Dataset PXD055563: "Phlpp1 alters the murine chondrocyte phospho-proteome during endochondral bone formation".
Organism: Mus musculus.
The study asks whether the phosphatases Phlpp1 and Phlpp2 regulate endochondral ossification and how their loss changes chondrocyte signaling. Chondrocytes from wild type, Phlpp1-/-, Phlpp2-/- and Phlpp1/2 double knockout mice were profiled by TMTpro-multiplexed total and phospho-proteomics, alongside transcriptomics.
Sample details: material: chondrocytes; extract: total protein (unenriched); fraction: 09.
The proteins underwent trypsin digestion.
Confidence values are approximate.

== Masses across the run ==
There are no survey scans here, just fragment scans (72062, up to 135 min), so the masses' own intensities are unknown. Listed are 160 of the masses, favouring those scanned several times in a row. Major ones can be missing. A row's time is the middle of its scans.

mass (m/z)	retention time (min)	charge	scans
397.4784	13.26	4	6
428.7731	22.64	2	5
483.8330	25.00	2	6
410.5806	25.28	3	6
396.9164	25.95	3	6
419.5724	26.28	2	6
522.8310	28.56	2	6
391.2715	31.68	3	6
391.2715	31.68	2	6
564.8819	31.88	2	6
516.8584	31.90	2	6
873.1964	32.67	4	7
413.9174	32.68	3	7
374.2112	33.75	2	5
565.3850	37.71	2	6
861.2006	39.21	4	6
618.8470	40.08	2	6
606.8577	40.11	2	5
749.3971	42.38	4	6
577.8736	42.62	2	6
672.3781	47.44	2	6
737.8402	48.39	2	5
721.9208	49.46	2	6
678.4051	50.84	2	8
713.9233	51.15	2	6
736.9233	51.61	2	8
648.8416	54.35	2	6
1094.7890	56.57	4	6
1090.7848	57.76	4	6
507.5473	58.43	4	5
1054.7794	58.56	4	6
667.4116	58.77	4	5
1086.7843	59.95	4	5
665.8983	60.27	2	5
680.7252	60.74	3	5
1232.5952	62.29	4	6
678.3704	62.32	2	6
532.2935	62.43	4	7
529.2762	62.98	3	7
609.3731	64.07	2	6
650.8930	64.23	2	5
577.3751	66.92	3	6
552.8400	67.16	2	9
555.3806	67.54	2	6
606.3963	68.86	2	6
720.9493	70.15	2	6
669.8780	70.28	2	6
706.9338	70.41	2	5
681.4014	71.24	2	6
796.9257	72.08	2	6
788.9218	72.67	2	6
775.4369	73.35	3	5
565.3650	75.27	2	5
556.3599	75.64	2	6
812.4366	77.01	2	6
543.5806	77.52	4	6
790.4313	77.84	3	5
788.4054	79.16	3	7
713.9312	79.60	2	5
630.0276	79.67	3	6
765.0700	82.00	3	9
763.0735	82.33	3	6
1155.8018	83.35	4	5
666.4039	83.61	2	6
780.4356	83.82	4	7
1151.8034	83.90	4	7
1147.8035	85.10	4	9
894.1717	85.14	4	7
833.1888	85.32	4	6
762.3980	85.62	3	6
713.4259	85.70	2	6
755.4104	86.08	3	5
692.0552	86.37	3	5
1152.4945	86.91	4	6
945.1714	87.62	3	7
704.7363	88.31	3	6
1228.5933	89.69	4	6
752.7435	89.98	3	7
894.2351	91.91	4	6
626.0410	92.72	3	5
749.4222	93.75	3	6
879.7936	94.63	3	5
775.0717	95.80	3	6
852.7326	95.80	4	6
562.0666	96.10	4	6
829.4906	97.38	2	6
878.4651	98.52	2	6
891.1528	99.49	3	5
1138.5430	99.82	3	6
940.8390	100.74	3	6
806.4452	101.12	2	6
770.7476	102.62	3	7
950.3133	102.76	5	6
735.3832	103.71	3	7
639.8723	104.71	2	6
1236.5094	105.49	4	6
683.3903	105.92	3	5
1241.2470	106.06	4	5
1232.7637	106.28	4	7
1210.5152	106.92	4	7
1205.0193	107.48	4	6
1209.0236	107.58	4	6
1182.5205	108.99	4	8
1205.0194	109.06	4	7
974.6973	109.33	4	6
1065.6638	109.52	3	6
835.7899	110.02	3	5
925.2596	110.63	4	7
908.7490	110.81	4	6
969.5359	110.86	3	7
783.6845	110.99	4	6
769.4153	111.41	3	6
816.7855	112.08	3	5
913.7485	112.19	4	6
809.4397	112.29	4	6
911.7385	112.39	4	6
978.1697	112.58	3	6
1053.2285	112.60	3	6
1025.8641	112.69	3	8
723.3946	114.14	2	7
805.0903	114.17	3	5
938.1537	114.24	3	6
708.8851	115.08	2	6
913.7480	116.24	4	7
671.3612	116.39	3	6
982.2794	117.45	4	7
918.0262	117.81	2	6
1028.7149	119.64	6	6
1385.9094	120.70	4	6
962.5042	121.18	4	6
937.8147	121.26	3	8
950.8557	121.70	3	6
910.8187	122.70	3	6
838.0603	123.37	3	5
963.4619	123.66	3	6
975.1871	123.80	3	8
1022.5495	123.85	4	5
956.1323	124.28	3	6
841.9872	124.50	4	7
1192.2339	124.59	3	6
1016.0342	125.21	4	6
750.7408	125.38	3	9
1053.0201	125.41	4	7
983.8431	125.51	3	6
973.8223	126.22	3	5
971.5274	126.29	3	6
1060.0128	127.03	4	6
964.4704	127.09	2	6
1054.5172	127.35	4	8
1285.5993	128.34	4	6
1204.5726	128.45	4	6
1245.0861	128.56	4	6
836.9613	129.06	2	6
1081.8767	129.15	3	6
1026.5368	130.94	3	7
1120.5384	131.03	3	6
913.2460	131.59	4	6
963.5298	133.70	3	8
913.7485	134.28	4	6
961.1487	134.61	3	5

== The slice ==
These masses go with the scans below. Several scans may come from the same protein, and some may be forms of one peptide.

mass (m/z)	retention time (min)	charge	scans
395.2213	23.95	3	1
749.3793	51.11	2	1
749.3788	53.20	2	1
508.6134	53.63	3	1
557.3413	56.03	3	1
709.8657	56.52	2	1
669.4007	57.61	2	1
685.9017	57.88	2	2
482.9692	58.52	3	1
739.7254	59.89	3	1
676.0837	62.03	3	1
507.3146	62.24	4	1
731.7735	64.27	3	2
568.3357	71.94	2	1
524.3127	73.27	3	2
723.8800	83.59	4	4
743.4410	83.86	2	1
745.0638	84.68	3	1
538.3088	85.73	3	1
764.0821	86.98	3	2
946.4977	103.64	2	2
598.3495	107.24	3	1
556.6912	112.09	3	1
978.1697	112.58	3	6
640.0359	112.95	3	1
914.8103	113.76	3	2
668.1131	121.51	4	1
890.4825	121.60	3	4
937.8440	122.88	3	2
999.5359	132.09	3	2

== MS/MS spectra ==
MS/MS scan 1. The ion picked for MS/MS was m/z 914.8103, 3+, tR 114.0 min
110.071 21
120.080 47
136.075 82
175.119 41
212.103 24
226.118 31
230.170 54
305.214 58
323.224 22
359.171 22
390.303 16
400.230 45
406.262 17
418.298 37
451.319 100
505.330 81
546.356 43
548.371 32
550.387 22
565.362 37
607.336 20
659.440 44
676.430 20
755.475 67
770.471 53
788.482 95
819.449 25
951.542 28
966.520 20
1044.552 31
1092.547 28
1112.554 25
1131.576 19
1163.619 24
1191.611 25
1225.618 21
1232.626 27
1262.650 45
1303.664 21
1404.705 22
Candidates, best first:
1. [+304.2071]-LQLEYC[+57.0215]NLTATSC[+57.0215]EPLASVLR [0.99]
Peak assignments: imm. Y (136.08), y_1 (175.12), intact tag (305.21), a_1 (390.30), b_1 (418.30), b_2 (546.36), b_3 (659.44), y_7 (755.48), b_4-H2O (770.47), b_4 (788.48), b_5 (951.54), y_9 (1044.55), y_10 (1131.58), b_7 (1225.62), y_11 (1232.63), y_12 (1303.66), y_13 (1404.71)

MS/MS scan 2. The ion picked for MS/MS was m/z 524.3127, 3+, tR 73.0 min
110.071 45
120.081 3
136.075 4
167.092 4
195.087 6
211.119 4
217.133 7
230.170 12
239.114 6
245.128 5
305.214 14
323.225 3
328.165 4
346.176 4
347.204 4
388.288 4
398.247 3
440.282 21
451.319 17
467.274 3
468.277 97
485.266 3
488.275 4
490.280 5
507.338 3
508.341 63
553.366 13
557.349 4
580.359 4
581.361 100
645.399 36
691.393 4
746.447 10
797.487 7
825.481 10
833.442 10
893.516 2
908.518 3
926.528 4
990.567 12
Candidates, best first:
1. [+304.2071]-YIPFTHGK[+304.2071] [0.99]
Peak assignments: imm. H (110.07), imm. F (120.08), imm. Y (136.08), internal-HG-CO (167.09), internal-HG (195.09), internal-TH-CO (211.12), internal-PF-CO (217.13), internal-TH (239.11), internal-PF (245.13), intact tag (305.21), internal-PFT-H2O (328.17), internal-PFT (346.18), a_1 (440.28), y_1 (451.32), b_1 (468.28), y_2 (508.34), a_2 (553.37), b_2 (581.36), y_3 (645.40), y_4 (746.45), a_4 (797.49), b_4 (825.48), y_5 (893.52), b_5-H2O (908.52), b_5 (926.53), y_6 (990.57)

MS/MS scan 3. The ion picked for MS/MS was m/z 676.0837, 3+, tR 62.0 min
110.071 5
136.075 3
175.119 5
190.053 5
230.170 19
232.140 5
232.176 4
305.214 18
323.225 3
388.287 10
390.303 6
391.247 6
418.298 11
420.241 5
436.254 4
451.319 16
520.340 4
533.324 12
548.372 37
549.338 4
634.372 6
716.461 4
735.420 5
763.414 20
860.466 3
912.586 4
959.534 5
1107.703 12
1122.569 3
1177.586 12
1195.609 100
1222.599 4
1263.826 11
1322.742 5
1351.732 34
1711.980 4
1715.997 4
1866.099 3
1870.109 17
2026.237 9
Candidates, best first:
1. [+304.2071]-IDTEPVSK[+304.2071]PK[+304.2071] [0.99]
Peak assignments: intact tag (305.21), a_1 (390.30), b_1 (418.30), y_1 (451.32), b_2 (533.32), y_2 (548.37), b_3 (634.37), internal-PVSK[+304.2071] (716.46), a_4 (735.42), b_4 (763.41), b_5 (860.47), b_6 (959.53), y_6 (1263.83), prec (2026.24)

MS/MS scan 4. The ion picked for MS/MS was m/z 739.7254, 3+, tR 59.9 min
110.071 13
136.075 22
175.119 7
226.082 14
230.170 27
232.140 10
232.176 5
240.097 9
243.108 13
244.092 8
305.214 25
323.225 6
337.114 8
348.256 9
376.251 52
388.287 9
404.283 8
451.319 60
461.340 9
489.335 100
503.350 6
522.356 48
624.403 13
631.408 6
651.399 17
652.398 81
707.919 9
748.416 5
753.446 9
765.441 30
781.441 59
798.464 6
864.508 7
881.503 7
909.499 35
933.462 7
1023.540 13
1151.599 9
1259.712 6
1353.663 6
Candidates, best first:
1. [+304.2071]-ALYEQNQSDVNEAK[+304.2071] [0.99]
Peak assignments: imm. Y (136.08), internal-NE-H2O (226.08), internal-QN (243.11), internal-NE (244.09), intact tag (305.21), a_1 (348.26), b_1 (376.25), y_1 (451.32), a_2 (461.34), b_2 (489.34), y_2 (522.36), a_3 (624.40), y_3 (651.40), b_3 (652.40), y_4-NH3 (748.42), a_4 (753.45), y_4 (765.44), b_4 (781.44), y_5 (864.51), a_5 (881.50), b_5 (909.50), b_6 (1023.54), b_7 (1151.60), b_9 (1353.66)

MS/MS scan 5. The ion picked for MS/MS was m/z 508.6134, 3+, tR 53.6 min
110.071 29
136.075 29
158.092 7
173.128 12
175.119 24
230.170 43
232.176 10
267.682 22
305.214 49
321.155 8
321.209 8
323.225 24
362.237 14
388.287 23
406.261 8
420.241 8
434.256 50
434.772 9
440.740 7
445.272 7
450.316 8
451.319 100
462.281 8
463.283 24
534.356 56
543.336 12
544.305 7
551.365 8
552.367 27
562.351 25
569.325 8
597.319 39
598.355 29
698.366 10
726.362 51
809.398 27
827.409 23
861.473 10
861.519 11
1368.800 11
Candidates, best first:
1. [+304.2071]-EYETVM[+15.9949]K[+304.2071] [0.99]
Peak assignments: imm. Y (136.08), intact tag (305.21), a_1 (406.26), b_1 (434.26), y_1 (451.32), y_2-CH4SO (534.36), a_2 (569.33), b_2 (597.32), y_2 (598.36), a_3 (698.37), b_3 (726.36), b_4-H2O (809.40), b_4 (827.41)

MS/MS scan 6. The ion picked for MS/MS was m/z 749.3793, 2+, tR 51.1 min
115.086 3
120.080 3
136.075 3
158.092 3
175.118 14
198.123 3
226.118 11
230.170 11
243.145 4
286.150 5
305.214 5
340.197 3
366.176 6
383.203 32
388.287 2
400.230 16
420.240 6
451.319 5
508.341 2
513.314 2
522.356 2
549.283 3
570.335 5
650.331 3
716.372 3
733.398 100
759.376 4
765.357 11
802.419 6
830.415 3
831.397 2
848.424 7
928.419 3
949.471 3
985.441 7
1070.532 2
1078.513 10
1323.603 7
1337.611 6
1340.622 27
Candidates, best first:
1. [+304.2071]-DETN[+0.9840]YGIPQR [0.99]
Peak assignments: imm. Y (136.08), y_1-NH3 (158.09), y_1 (175.12), internal-PQ-CO (198.12), internal-PQ (226.12), y_2-NH3 (286.15), intact tag (305.21), y_3-NH3 (383.20), y_3 (400.23), b_1 (420.24), y_4 (513.31), b_2 (549.28), y_5 (570.34), b_3 (650.33), y_6-NH3 (716.37), y_6 (733.40), b_4 (765.36), y_7-NH3 (831.40), y_7 (848.42), b_5 (928.42), y_8 (949.47), b_6 (985.44), y_9 (1078.51)

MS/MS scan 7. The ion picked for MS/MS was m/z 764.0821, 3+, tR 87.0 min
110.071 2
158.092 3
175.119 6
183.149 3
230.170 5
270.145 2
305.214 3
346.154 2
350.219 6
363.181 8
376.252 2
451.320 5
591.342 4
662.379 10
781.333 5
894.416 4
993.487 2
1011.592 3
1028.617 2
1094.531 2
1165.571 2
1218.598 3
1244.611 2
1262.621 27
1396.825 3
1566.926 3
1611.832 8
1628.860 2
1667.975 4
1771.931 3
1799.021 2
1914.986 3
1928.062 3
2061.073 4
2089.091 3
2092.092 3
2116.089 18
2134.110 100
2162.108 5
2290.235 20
Candidates, best first:
1. [+304.2071]-AASGAPLRPATVLGTMEMGR [0.99]
Peak assignments: y_1-NH3 (158.09), y_1 (175.12), internal-PAT (270.15), intact tag (305.21), y_3-NH3 (346.15), y_3 (363.18), b_1 (376.25), b_4 (591.34), b_5 (662.38), y_7 (781.33), y_8 (894.42), y_9 (993.49), b_8-NH3 (1011.59), b_8 (1028.62), y_10 (1094.53), y_11 (1165.57), y_12-H2O (1244.61), y_12 (1262.62), b_12 (1396.83), b_14 (1566.93), y_15-NH3 (1611.83), y_15 (1628.86), b_15 (1667.98), b_16 (1799.02), y_19 (1914.99), b_17 (1928.06), prec (2290.24)

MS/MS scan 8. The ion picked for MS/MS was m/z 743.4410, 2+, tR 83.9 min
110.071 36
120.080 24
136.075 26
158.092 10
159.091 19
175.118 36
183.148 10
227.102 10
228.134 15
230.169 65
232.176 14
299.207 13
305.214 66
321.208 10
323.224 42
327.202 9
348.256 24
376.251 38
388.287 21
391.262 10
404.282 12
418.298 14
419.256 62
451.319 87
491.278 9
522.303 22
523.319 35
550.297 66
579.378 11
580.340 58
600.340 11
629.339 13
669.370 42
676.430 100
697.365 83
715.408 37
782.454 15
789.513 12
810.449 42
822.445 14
Candidates, best first:
1. [+304.2071]-NMFLPQK[+304.2071] [0.99]
Peak assignments: imm. F (120.08), intact tag (305.21), a_1 (391.26), b_1 (419.26), y_1 (451.32), a_2 (522.30), b_2 (550.30), y_2 (579.38), a_3 (669.37), y_3 (676.43), b_3 (697.37), a_4 (782.45), y_4 (789.51), b_4 (810.45)

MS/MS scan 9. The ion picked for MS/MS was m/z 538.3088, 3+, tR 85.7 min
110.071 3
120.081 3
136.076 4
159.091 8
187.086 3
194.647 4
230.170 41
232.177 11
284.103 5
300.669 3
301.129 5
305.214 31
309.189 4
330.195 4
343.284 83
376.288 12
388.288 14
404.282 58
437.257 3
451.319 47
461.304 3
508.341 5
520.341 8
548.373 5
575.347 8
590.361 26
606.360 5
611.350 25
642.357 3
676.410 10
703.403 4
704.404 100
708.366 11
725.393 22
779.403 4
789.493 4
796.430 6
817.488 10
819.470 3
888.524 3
Candidates, best first:
1. [+304.2071]-VWNLANC[+57.0215]K[+304.2071] [0.99]
Peak assignments: imm. W (159.09), internal-WN (301.13), intact tag (305.21), a_1 (376.29), b_1 (404.28), y_1 (451.32), b_2 (590.36), y_2 (611.35), a_3 (676.41), b_3 (704.40), y_3-NH3 (708.37), y_3 (725.39), y_4-NH3 (779.40), a_4 (789.49), y_4 (796.43), b_4 (817.49), b_5 (888.52)

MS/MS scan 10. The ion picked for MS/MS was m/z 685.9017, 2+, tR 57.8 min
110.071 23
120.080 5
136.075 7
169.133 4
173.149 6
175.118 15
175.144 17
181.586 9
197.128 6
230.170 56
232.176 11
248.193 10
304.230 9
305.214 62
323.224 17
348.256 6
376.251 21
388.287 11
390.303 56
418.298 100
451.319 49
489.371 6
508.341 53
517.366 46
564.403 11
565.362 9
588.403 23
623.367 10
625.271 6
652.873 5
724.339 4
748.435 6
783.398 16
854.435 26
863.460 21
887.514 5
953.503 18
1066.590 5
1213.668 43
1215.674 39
Candidates, best first:
1. [+304.2071]-IVAC[+57.0215]DGK[+304.2071] [0.99]
Peak assignments: intact tag (305.21), a_1 (390.30), b_1 (418.30), y_1 (451.32), a_2 (489.37), y_2 (508.34), b_2 (517.37), b_3 (588.40), y_3 (623.37), b_4 (748.44), y_4 (783.40), y_5 (854.44), b_5 (863.46), y_6 (953.50)

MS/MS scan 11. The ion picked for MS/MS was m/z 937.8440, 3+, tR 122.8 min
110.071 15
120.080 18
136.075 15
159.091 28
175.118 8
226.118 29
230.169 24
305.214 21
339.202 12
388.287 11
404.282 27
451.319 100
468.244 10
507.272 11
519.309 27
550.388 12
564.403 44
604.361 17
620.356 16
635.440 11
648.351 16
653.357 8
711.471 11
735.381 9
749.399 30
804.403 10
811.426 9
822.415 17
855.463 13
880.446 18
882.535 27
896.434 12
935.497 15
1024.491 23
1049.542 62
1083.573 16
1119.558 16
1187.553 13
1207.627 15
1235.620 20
Candidates, best first:
1. [+304.2071]-VN[+0.9840]ESSLNWPQLENIGNFIK[+304.2071] [0.99]
Peak assignments: imm. F (120.08), imm. W (159.09), internal-PQ (226.12), intact tag (305.21), internal-PQL (339.20), b_1 (404.28), y_1 (451.32), internal-PQLE (468.24), b_2 (519.31), y_2 (564.40), a_3 (620.36), b_3 (648.35), y_3 (711.47), b_4 (735.38), b_5-H2O (804.40), b_5 (822.42), y_5 (882.54), b_6 (935.50), b_7 (1049.54), a_8 (1207.63), b_8 (1235.62)

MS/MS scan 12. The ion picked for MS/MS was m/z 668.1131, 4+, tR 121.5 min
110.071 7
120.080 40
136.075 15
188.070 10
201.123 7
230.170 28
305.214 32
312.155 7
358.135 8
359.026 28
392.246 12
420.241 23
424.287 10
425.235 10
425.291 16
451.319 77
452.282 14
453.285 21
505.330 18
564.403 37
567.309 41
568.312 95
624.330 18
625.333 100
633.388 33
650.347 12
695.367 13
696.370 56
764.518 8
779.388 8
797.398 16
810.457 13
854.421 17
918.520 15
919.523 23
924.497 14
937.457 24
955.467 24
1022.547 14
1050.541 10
Candidates, best first:
1. [+304.2071]-DFTEGTLFSVNQDFSLIK[+304.2071] [0.90]
Peak assignments: imm. F (120.08), intact tag (305.21), internal-NQD (358.14), a_1 (392.25), b_1 (420.24), y_1 (451.32), y_2 (564.40), b_2 (567.31), b_3-H2O (650.35), y_4 (764.52), b_4-H2O (779.39), b_4 (797.40), b_5 (854.42), b_6-H2O (937.46), b_6 (955.47), b_7-H2O (1050.54)

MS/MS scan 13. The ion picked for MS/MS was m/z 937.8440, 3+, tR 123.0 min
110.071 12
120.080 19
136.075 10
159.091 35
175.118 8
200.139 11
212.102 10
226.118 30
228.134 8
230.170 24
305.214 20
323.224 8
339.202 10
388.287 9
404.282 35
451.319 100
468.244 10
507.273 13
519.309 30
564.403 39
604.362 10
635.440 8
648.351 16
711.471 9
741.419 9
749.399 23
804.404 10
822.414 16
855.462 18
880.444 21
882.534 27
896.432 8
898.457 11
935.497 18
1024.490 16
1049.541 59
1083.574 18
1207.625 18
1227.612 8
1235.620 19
Same precursor as scan 11 and at about the same time. Recurring here: scan 11's b_5, b_6, b_7, b_8, y_1, y_2, y_3 and y_5.
Candidates, best first:
1. [+304.2071]-VN[+0.9840]ESSLNWPQLENIGNFIK[+304.2071] [0.99]
Peak assignments: imm. F (120.08), imm. W (159.09), internal-LN-CO (200.14), internal-PQ (226.12), internal-LN (228.13), intact tag (305.21), internal-PQL (339.20), b_1 (404.28), y_1 (451.32), internal-PQLE (468.24), b_2 (519.31), y_2 (564.40), b_3 (648.35), y_3 (711.47), b_5-H2O (804.40), b_5 (822.41), y_5 (882.53), b_6 (935.50), b_7 (1049.54), a_8 (1207.63), b_8 (1235.62)

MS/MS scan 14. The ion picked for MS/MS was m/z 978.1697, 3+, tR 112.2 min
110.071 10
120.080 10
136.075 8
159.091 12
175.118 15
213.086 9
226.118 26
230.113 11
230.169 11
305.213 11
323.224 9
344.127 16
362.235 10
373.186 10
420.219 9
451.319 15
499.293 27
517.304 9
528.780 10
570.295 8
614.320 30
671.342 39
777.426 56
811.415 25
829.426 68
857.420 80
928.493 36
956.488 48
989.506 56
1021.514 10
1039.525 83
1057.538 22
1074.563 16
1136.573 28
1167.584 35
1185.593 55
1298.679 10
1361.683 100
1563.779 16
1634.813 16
Candidates, best first:
1. [+304.2071]-GHN[+0.9840]GWVTQIATTPQFPDMILSASR [0.99]
Peak assignments: imm. H (110.07), imm. F (120.08), imm. W (159.09), y_1 (175.12), internal-PD (213.09), internal-PQ (226.12), internal-TQ (230.11), intact tag (305.21), internal-PDM (344.13), b_1 (362.24), internal-PQF (373.19), y_4 (420.22), b_2 (499.29), internal-PDMIL (570.30), b_3 (614.32), b_4 (671.34), y_7 (777.43), a_5 (829.43), b_5 (857.42), a_6 (928.49), b_6 (956.49), y_9 (989.51), b_7-H2O (1039.53), b_7 (1057.54), y_10 (1136.57), b_8-H2O (1167.58), b_8 (1185.59), b_9 (1298.68), y_12 (1361.68), y_14 (1563.78), y_15 (1634.81)

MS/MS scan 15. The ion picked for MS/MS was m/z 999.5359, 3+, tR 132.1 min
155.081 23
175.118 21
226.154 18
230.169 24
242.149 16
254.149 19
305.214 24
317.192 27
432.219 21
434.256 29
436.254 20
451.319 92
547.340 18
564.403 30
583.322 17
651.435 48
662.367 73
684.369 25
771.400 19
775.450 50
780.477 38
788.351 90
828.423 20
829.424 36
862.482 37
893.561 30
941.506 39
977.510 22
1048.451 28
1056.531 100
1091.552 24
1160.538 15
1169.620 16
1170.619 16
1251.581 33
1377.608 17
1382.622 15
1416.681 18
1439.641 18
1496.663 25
Candidates, best first:
1. [+304.2071]-ELDLSN[+0.9840]NC[+57.0215]MGGPGVLQLLESLK[+304.2071] [0.90]
2. [+304.2071]-ELDLSNN[+0.9840]C[+57.0215]MGGPGVLQLLESLK[+304.2071] [0.05]
The fragments leave the site open.
Peak assignments for the first candidate: internal-GP (155.08), internal-LQ (242.15), internal-PGV (254.15), intact tag (305.21), b_1 (434.26), y_1 (451.32), b_2 (547.34), y_2 (564.40), y_3 (651.44), b_3 (662.37), b_4 (775.45), y_4 (780.48), b_5 (862.48), y_5 (893.56), b_6 (977.51), b_7 (1091.55), b_8 (1251.58), b_9 (1382.62), b_10 (1439.64), b_11 (1496.66)

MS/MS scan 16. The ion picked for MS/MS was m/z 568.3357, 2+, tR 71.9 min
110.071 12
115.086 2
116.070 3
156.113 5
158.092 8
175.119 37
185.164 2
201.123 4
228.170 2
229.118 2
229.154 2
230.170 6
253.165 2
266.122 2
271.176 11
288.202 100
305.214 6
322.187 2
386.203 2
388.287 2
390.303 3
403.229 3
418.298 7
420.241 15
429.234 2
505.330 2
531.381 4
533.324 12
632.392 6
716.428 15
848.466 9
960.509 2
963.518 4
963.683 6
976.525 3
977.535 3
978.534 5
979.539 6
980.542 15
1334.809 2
Candidates, best first:
1. [+304.2071]-DLVTDLR [0.99]
Peak assignments: y_1-NH3 (158.09), y_1 (175.12), internal-VT (201.12), internal-DL (229.12), y_2-NH3 (271.18), y_2 (288.20), intact tag (305.21), y_3-NH3 (386.20), y_3 (403.23), b_1 (420.24), internal-LVTD (429.23), a_2 (505.33), b_2 (533.32), b_3 (632.39), y_6 (716.43), b_5 (848.47)

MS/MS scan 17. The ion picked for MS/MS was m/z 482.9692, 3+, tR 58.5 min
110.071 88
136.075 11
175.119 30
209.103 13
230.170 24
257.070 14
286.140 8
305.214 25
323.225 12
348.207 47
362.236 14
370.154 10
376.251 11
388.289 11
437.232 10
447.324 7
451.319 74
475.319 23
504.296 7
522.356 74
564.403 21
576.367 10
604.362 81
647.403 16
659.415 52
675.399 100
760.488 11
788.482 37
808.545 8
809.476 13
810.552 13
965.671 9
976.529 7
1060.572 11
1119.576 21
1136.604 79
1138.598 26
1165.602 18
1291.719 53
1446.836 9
Candidates, best first:
1. [+304.2071]-GLEAIHAK[+304.2071] [0.99]
Peak assignments: imm. H (110.07), internal-HA (209.10), intact tag (305.21), b_1 (362.24), a_2 (447.32), y_1 (451.32), b_2 (475.32), y_2 (522.36), a_3 (576.37), b_3 (604.36), a_4 (647.40), y_3 (659.42), b_4 (675.40), a_5 (760.49), b_5 (788.48)

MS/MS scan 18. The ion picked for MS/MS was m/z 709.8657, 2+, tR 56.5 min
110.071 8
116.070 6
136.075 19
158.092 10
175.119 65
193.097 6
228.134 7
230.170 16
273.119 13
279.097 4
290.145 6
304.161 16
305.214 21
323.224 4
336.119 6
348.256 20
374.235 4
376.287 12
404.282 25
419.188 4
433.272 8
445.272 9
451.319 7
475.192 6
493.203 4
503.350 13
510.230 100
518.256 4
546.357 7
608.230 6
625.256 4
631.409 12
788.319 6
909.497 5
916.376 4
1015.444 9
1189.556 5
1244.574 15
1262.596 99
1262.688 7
Candidates, best first:
1. [+304.2071]-VVQYDGYDR [0.99]
Peak assignments: imm. Y (136.08), y_1-NH3 (158.09), y_1 (175.12), internal-VQ (228.13), y_2-NH3 (273.12), internal-YD (279.10), y_2 (290.15), intact tag (305.21), internal-YDG (336.12), a_1 (376.29), b_1 (404.28), y_4-NH3 (493.20), b_2 (503.35), y_4 (510.23), y_5-NH3 (608.23), y_5 (625.26), b_3 (631.41), y_6 (788.32), b_5 (909.50), y_7 (916.38), y_8 (1015.44)

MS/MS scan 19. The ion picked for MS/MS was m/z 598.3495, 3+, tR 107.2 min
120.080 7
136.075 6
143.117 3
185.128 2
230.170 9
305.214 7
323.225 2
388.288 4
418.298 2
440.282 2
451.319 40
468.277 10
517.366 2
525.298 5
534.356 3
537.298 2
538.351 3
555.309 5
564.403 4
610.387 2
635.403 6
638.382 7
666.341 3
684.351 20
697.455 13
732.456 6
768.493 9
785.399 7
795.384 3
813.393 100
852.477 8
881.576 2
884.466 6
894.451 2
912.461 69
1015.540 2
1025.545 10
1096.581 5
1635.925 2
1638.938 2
Candidates, best first:
1. [+304.2071]-YSEEVLAVFK[+304.2071] [0.99]
Peak assignments: imm. F (120.08), imm. Y (136.08), internal-LA (185.13), intact tag (305.21), a_1 (440.28), y_1 (451.32), b_1 (468.28), b_2-H2O (537.30), b_2 (555.31), b_3-H2O (666.34), b_3 (684.35), y_3 (697.46), y_4 (768.49), a_4 (785.40), b_4-H2O (795.38), b_4 (813.39), y_5 (881.58), a_5 (884.47), b_5-H2O (894.45), b_5 (912.46), b_6 (1025.55), b_7 (1096.58)

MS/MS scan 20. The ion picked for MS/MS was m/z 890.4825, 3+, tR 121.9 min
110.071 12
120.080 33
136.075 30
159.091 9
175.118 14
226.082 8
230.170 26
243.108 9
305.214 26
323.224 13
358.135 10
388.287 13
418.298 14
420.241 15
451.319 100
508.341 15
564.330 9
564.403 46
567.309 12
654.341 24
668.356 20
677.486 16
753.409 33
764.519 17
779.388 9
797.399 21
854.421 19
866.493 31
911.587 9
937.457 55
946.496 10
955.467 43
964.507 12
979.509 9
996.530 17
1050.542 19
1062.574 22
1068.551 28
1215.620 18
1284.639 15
Same neutral mass as scan 12, in a different charge state and at about the same time. The peaks in common include scan 12's b_1, b_2, b_4, b_5, b_6, y_1, y_2 and y_4.
Candidates, best first:
1. [+304.2071]-DFTEGTLFSVNQDFSLIK[+304.2071] [0.99]
Peak assignments: imm. F (120.08), internal-NQ (243.11), intact tag (305.21), internal-NQD (358.14), b_1 (420.24), y_1 (451.32), y_2 (564.40), b_2 (567.31), b_3 (668.36), y_3 (677.49), y_4 (764.52), b_4-H2O (779.39), b_4 (797.40), b_5 (854.42), y_5 (911.59), b_6-H2O (937.46), b_6 (955.47), b_7-H2O (1050.54), b_7 (1068.55), b_8 (1215.62), b_9-H2O (1284.64)

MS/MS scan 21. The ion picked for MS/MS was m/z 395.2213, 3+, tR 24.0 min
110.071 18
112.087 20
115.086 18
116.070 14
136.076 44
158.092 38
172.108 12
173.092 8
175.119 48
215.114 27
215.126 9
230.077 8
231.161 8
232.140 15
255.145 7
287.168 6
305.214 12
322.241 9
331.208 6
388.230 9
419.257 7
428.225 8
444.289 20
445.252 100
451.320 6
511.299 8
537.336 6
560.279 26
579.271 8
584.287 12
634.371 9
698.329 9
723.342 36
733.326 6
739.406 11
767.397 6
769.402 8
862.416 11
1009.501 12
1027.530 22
Candidates, best first:
1. [+304.2071]-RYN[+0.9840]GGVGR [0.99]
Peak assignments: imm. R-NH3 (112.09), imm. Y (136.08), y_1-NH3 (158.09), y_1 (175.12), y_2-NH3 (215.11), internal-N[+0.9840]GG (230.08), b_1^2 (231.16), y_2 (232.14), intact tag (305.21), y_3 (331.21), y_4 (388.23), y_5-NH3 (428.23), y_5 (445.25), y_6 (560.28), y_7 (723.34), b_3 (739.41)

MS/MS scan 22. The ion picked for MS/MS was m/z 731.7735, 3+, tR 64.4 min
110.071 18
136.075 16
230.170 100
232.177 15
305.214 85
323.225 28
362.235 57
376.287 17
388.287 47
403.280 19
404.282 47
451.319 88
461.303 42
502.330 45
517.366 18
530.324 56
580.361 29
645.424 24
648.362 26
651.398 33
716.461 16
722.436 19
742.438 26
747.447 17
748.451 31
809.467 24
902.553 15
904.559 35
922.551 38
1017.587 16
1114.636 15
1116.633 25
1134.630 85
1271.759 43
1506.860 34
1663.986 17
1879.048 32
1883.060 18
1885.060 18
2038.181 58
Candidates, best first:
1. [+304.2071]-GPAPK[+304.2071]PDLSAAEK[+304.2071] [0.99]
Peak assignments: intact tag (305.21), b_1 (362.24), y_1 (451.32), a_3 (502.33), b_3 (530.32), y_2 (580.36), y_3 (651.40), y_4 (722.44), internal-PK[+304.2071]PD (742.44), y_5 (809.47), y_6 (922.55), y_8 (1134.63), b_7 (1271.76), y_10 (1663.99)

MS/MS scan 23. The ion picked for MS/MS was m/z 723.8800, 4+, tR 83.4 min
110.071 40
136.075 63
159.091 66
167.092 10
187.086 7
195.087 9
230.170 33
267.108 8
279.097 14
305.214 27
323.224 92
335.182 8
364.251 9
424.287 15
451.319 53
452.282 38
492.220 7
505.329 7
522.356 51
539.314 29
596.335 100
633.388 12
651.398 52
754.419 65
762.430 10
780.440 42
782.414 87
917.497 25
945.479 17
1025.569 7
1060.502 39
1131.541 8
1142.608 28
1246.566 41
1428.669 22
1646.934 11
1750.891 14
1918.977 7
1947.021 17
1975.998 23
Candidates, best first: not identified

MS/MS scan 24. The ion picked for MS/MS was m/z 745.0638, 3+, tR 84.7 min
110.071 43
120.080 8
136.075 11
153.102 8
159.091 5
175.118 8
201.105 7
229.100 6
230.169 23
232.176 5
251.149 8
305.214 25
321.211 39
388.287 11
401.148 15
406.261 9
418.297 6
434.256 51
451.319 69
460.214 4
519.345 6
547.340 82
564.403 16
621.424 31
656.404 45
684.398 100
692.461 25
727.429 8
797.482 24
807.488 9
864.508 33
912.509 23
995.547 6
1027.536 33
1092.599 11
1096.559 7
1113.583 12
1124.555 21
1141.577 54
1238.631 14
Candidates, best first:
1. [+304.2071]-ELHLN[+0.9840]DNPMGDAGLK[+304.2071] [0.99]
Peak assignments: imm. H (110.07), internal-PM-CO (201.11), internal-PM (229.10), internal-LH (251.15), intact tag (305.21), internal-PMGD (401.15), a_1 (406.26), b_1 (434.26), y_1 (451.32), a_2 (519.35), b_2 (547.34), y_2 (564.40), y_3 (621.42), a_3 (656.40), b_3 (684.40), y_4 (692.46), b_4 (797.48), y_5 (807.49), y_6 (864.51), b_5 (912.51), y_7 (995.55), b_6 (1027.54), y_8 (1092.60), a_7 (1113.58), b_7-NH3 (1124.56), b_7 (1141.58), b_8 (1238.63)

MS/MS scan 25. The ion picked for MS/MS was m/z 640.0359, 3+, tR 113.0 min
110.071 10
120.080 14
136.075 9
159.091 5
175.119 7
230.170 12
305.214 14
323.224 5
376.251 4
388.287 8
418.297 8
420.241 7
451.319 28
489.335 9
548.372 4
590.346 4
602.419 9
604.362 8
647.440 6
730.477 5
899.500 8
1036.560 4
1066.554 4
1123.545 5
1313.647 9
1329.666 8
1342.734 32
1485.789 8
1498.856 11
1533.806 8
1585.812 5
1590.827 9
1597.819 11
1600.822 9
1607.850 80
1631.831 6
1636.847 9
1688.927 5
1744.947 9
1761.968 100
Candidates, best first: unknown

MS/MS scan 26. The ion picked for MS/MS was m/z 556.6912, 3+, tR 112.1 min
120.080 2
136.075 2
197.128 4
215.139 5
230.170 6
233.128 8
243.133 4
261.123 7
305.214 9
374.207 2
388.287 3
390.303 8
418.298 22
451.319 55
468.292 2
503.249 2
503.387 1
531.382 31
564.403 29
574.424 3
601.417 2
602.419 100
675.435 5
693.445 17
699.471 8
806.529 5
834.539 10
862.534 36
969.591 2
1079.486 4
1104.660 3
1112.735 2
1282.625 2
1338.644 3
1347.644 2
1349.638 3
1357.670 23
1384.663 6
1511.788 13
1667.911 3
Candidates, best first:
1. [+304.2071]-ILAPYLEIK[+304.2071] [0.99]
Peak assignments: imm. Y (136.08), internal-LE-CO (215.14), internal-PY-CO (233.13), internal-LE (243.13), internal-PY (261.12), intact tag (305.21), internal-PYL (374.21), a_1 (390.30), b_1 (418.30), y_1 (451.32), internal-PYLE (503.25), a_2 (503.39), b_2 (531.38), y_2 (564.40), a_3 (574.42), b_3 (602.42), y_3-H2O (675.44), y_3 (693.45), b_4 (699.47), y_4 (806.53), a_5 (834.54), b_5 (862.53), y_5 (969.59), b_7 (1104.66)

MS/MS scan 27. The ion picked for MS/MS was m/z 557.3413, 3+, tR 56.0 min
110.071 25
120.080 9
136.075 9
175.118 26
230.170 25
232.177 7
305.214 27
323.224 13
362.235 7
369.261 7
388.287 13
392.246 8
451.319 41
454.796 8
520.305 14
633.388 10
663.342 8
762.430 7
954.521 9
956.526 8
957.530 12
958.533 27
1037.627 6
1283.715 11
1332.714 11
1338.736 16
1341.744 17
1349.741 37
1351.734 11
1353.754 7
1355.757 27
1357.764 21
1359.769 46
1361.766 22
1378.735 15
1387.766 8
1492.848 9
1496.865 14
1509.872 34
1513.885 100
Candidates, best first:
1. [+304.2071]-SQLETSLK[+304.2071]R [0.90]
Peak assignments: y_1 (175.12), intact tag (305.21), b_1 (392.25), y_5^2 (454.80), b_2 (520.31), b_3 (633.39), b_4 (762.43), y_6 (1037.63)

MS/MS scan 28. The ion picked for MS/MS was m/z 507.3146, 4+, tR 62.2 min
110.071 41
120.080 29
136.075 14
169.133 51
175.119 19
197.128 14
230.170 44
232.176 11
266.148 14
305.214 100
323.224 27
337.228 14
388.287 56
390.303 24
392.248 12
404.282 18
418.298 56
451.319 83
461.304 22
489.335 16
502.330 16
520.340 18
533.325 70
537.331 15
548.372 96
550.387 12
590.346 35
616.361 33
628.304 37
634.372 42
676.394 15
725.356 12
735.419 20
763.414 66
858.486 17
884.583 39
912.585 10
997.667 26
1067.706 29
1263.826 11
The same neutral mass as scan 3, in a different charge state and at about the same time. The peaks in common include scan 3's b_1, b_2, b_3, b_4, y_1, y_2 and y_6.
Candidates, best first:
1. [+304.2071]-IDTEPVSK[+304.2071]PK[+304.2071] [0.99]
Peak assignments: intact tag (305.21), a_1 (390.30), b_1 (418.30), y_1 (451.32), b_2 (533.33), y_2 (548.37), b_3-H2O (616.36), b_3 (634.37), a_4 (735.42), b_4 (763.41), y_4 (1067.71), y_6 (1263.83)

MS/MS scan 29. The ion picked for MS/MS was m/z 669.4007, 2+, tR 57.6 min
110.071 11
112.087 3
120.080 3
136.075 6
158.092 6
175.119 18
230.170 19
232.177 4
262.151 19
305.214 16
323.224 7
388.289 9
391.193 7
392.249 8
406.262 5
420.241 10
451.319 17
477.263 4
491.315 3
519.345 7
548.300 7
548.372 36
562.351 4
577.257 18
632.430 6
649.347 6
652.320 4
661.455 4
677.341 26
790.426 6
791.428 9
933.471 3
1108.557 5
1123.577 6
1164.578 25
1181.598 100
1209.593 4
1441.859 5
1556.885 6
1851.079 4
Candidates, best first:
1. [+304.2071]-DGAELPK[+304.2071] [0.99]
Peak assignments: intact tag (305.21), a_1 (392.25), b_1 (420.24), y_1 (451.32), b_2 (477.26), b_3 (548.30), y_2 (548.37), a_4 (649.35), y_3 (661.46), b_4 (677.34), b_5 (790.43)

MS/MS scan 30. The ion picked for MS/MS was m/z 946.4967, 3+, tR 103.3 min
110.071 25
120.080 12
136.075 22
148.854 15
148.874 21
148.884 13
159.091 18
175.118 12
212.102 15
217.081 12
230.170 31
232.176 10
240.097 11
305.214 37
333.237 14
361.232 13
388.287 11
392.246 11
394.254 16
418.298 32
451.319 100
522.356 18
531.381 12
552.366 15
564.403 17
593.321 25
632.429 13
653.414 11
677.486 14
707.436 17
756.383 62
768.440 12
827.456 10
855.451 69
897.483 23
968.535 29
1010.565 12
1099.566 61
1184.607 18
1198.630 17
Candidates, best first:
1. [+304.2071]-SSNYVLTDEQSLWIEDTTK[+304.2071] [0.99]
Peak assignments: imm. Y (136.08), imm. W (159.09), internal-TD (217.08), intact tag (305.21), b_1 (392.25), y_1 (451.32), y_2 (552.37), b_3 (593.32), y_3 (653.41), b_4 (756.38), y_4 (768.44), a_5 (827.46), b_5 (855.45), y_5 (897.48), b_6 (968.54), y_6 (1010.57), b_8 (1184.61)

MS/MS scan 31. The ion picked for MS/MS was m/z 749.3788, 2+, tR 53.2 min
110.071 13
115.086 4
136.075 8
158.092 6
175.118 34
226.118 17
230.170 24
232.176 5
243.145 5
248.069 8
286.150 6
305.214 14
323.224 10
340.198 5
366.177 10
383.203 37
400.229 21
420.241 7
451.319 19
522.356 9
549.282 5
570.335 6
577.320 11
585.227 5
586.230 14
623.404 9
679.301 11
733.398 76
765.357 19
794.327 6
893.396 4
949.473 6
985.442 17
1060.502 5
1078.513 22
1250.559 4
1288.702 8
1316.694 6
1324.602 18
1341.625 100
Same precursor as scan 6, but 2 min later. Recurring here: that scan's b_4, b_6, y_1, y_3, y_5, y_6, y_8 and y_9.
Candidates, best first:
1. [+304.2071]-DETN[+0.9840]YGIPQR [0.99]
Peak assignments: imm. Y (136.08), y_1-NH3 (158.09), y_1 (175.12), internal-PQ (226.12), y_2-NH3 (286.15), intact tag (305.21), y_3-NH3 (383.20), y_3 (400.23), b_1 (420.24), b_2 (549.28), y_5 (570.34), y_6 (733.40), b_4 (765.36), y_8 (949.47), b_6 (985.44), y_9-H2O (1060.50), y_9 (1078.51)

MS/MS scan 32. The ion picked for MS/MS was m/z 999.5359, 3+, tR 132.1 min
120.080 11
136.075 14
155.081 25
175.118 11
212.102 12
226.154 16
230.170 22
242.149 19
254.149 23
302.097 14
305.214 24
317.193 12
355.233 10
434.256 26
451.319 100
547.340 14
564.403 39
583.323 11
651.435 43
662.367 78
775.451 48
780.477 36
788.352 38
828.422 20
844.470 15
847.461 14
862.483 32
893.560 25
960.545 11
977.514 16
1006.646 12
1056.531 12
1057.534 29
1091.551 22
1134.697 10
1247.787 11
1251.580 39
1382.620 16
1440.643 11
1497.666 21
The same precursor as scan 15 and at about the same time. Shared peaks include that scan's b_7, b_8, b_9, y_1, y_2, y_3, y_4 and y_5.
Candidates, best first:
1. [+304.2071]-ELDLSN[+0.9840]NC[+57.0215]MGGPGVLQLLESLK[+304.2071] [0.90]
2. [+304.2071]-ELDLSNN[+0.9840]C[+57.0215]MGGPGVLQLLESLK[+304.2071] [0.05]
The fragments leave the site open.
Peak assignments for the first candidate: internal-GP (155.08), internal-GGP (212.10), internal-LQ (242.15), internal-PGV (254.15), intact tag (305.21), internal-LQL (355.23), b_1 (434.26), y_1 (451.32), b_2 (547.34), y_2 (564.40), y_3 (651.44), b_3 (662.37), b_4 (775.45), y_4 (780.48), b_5-H2O (844.47), b_5 (862.48), y_5 (893.56), b_6 (977.51), y_6 (1006.65), b_7 (1091.55), y_7 (1134.70), y_8 (1247.79), b_8 (1251.58), b_9 (1382.62)

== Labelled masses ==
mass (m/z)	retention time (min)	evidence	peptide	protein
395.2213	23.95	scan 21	[+304.2071]-RYN[+0.9840]GGVGR	Rpl17
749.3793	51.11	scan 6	[+304.2071]-DETN[+0.9840]YGIPQR	Rack1
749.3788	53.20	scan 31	[+304.2071]-DETN[+0.9840]YGIPQR	Rack1
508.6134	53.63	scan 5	[+304.2071]-EYETVM[+15.9949]K[+304.2071]	Cstf3
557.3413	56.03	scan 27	[+304.2071]-SQLETSLK[+304.2071]R	Akr7a2
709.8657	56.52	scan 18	[+304.2071]-VVQYDGYDR	Glce
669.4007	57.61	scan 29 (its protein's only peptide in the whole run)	[+304.2071]-DGAELPK[+304.2071]	Nkiras2 (rests on one peptide)
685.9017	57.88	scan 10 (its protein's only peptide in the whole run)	[+304.2071]-IVAC[+57.0215]DGK[+304.2071]	Gtf2a2 (rests on one peptide)
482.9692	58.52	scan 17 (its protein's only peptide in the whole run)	[+304.2071]-GLEAIHAK[+304.2071]	Stk16 (rests on one peptide)
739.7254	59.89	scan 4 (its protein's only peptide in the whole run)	[+304.2071]-ALYEQNQSDVNEAK[+304.2071]	Gins1 (rests on one peptide)
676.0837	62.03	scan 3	[+304.2071]-IDTEPVSK[+304.2071]PK[+304.2071]	Cd2ap
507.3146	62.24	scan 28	[+304.2071]-IDTEPVSK[+304.2071]PK[+304.2071]	Cd2ap
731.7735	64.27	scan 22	[+304.2071]-GPAPK[+304.2071]PDLSAAEK[+304.2071]	Cd2ap
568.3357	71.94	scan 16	[+304.2071]-DLVTDLR	Glce
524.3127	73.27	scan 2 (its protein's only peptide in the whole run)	[+304.2071]-YIPFTHGK[+304.2071]	Rer1 (rests on one peptide)
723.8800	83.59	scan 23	no label	-
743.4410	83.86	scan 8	[+304.2071]-NMFLPQK[+304.2071]	Cul5
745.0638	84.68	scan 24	[+304.2071]-ELHLN[+0.9840]DNPMGDAGLK[+304.2071]	Rnh1
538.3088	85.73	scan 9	[+304.2071]-VWNLANC[+57.0215]K[+304.2071]	Rack1
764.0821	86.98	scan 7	[+304.2071]-AASGAPLRPATVLGTMEMGR	Akr7a2
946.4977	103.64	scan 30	[+304.2071]-SSNYVLTDEQSLWIEDTTK[+304.2071]	Thoc1
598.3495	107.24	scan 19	[+304.2071]-YSEEVLAVFK[+304.2071]	Thoc1
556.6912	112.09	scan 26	[+304.2071]-ILAPYLEIK[+304.2071]	Thoc1
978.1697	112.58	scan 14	[+304.2071]-GHN[+0.9840]GWVTQIATTPQFPDMILSASR	Rack1
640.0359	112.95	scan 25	no label	-
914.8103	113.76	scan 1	[+304.2071]-LQLEYC[+57.0215]NLTATSC[+57.0215]EPLASVLR	Rnh1
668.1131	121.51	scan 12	[+304.2071]-DFTEGTLFSVNQDFSLIK[+304.2071]	Cul5
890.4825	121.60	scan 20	[+304.2071]-DFTEGTLFSVNQDFSLIK[+304.2071]	Cul5
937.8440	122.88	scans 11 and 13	[+304.2071]-VN[+0.9840]ESSLNWPQLENIGNFIK[+304.2071]	Cnn3
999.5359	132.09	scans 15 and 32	[+304.2071]-ELDLSN[+0.9840]NC[+57.0215]MGGPGVLQLLESLK[+304.2071] (site uncertain)	Rnh1

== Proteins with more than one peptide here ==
- Scans 1, 15, 24 and 32: 3 peptides of Ribonuclease inhibitor (Rnh1, Q91VI7). These scans cover residues 112-126, 142-162 and 397-418 of its 456 residues.
- Scans 3, 22 and 28: 2 peptides of CD2-associated protein (Cd2ap, Q9JLQ0). These scans cover residues 347-359 and 437-446 of its 637 residues.
- Scans 6, 9, 14 and 31: 3 peptides of Small ribosomal subunit protein RACK1 (Rack1, P68040). These scans cover residues 13-36, 48-57 and 176-183 of its 317 residues.
- Scans 7 and 27: 2 peptides of Aflatoxin B1 aldehyde reductase member 2 (Akr7a2, Q8CG76). These scans cover residues 38-57 and 129-137 of its 367 residues.
- Scans 8, 12 and 20: 2 peptides of Cullin-5 (Cul5, Q9D5V5). These scans cover residues 659-676 and 744-750 of its 780 residues.
- Scans 16 and 18: 2 peptides of D-glucuronyl C5-epimerase (Glce, Q9EPS3). These scans cover residues 143-151 and 354-360 of its 618 residues.
- Scans 19, 26 and 30: 3 peptides of THO complex subunit 1 (Thoc1, Q8R3N6). These scans cover residues 263-272, 340-358 and 587-595 of its 657 residues.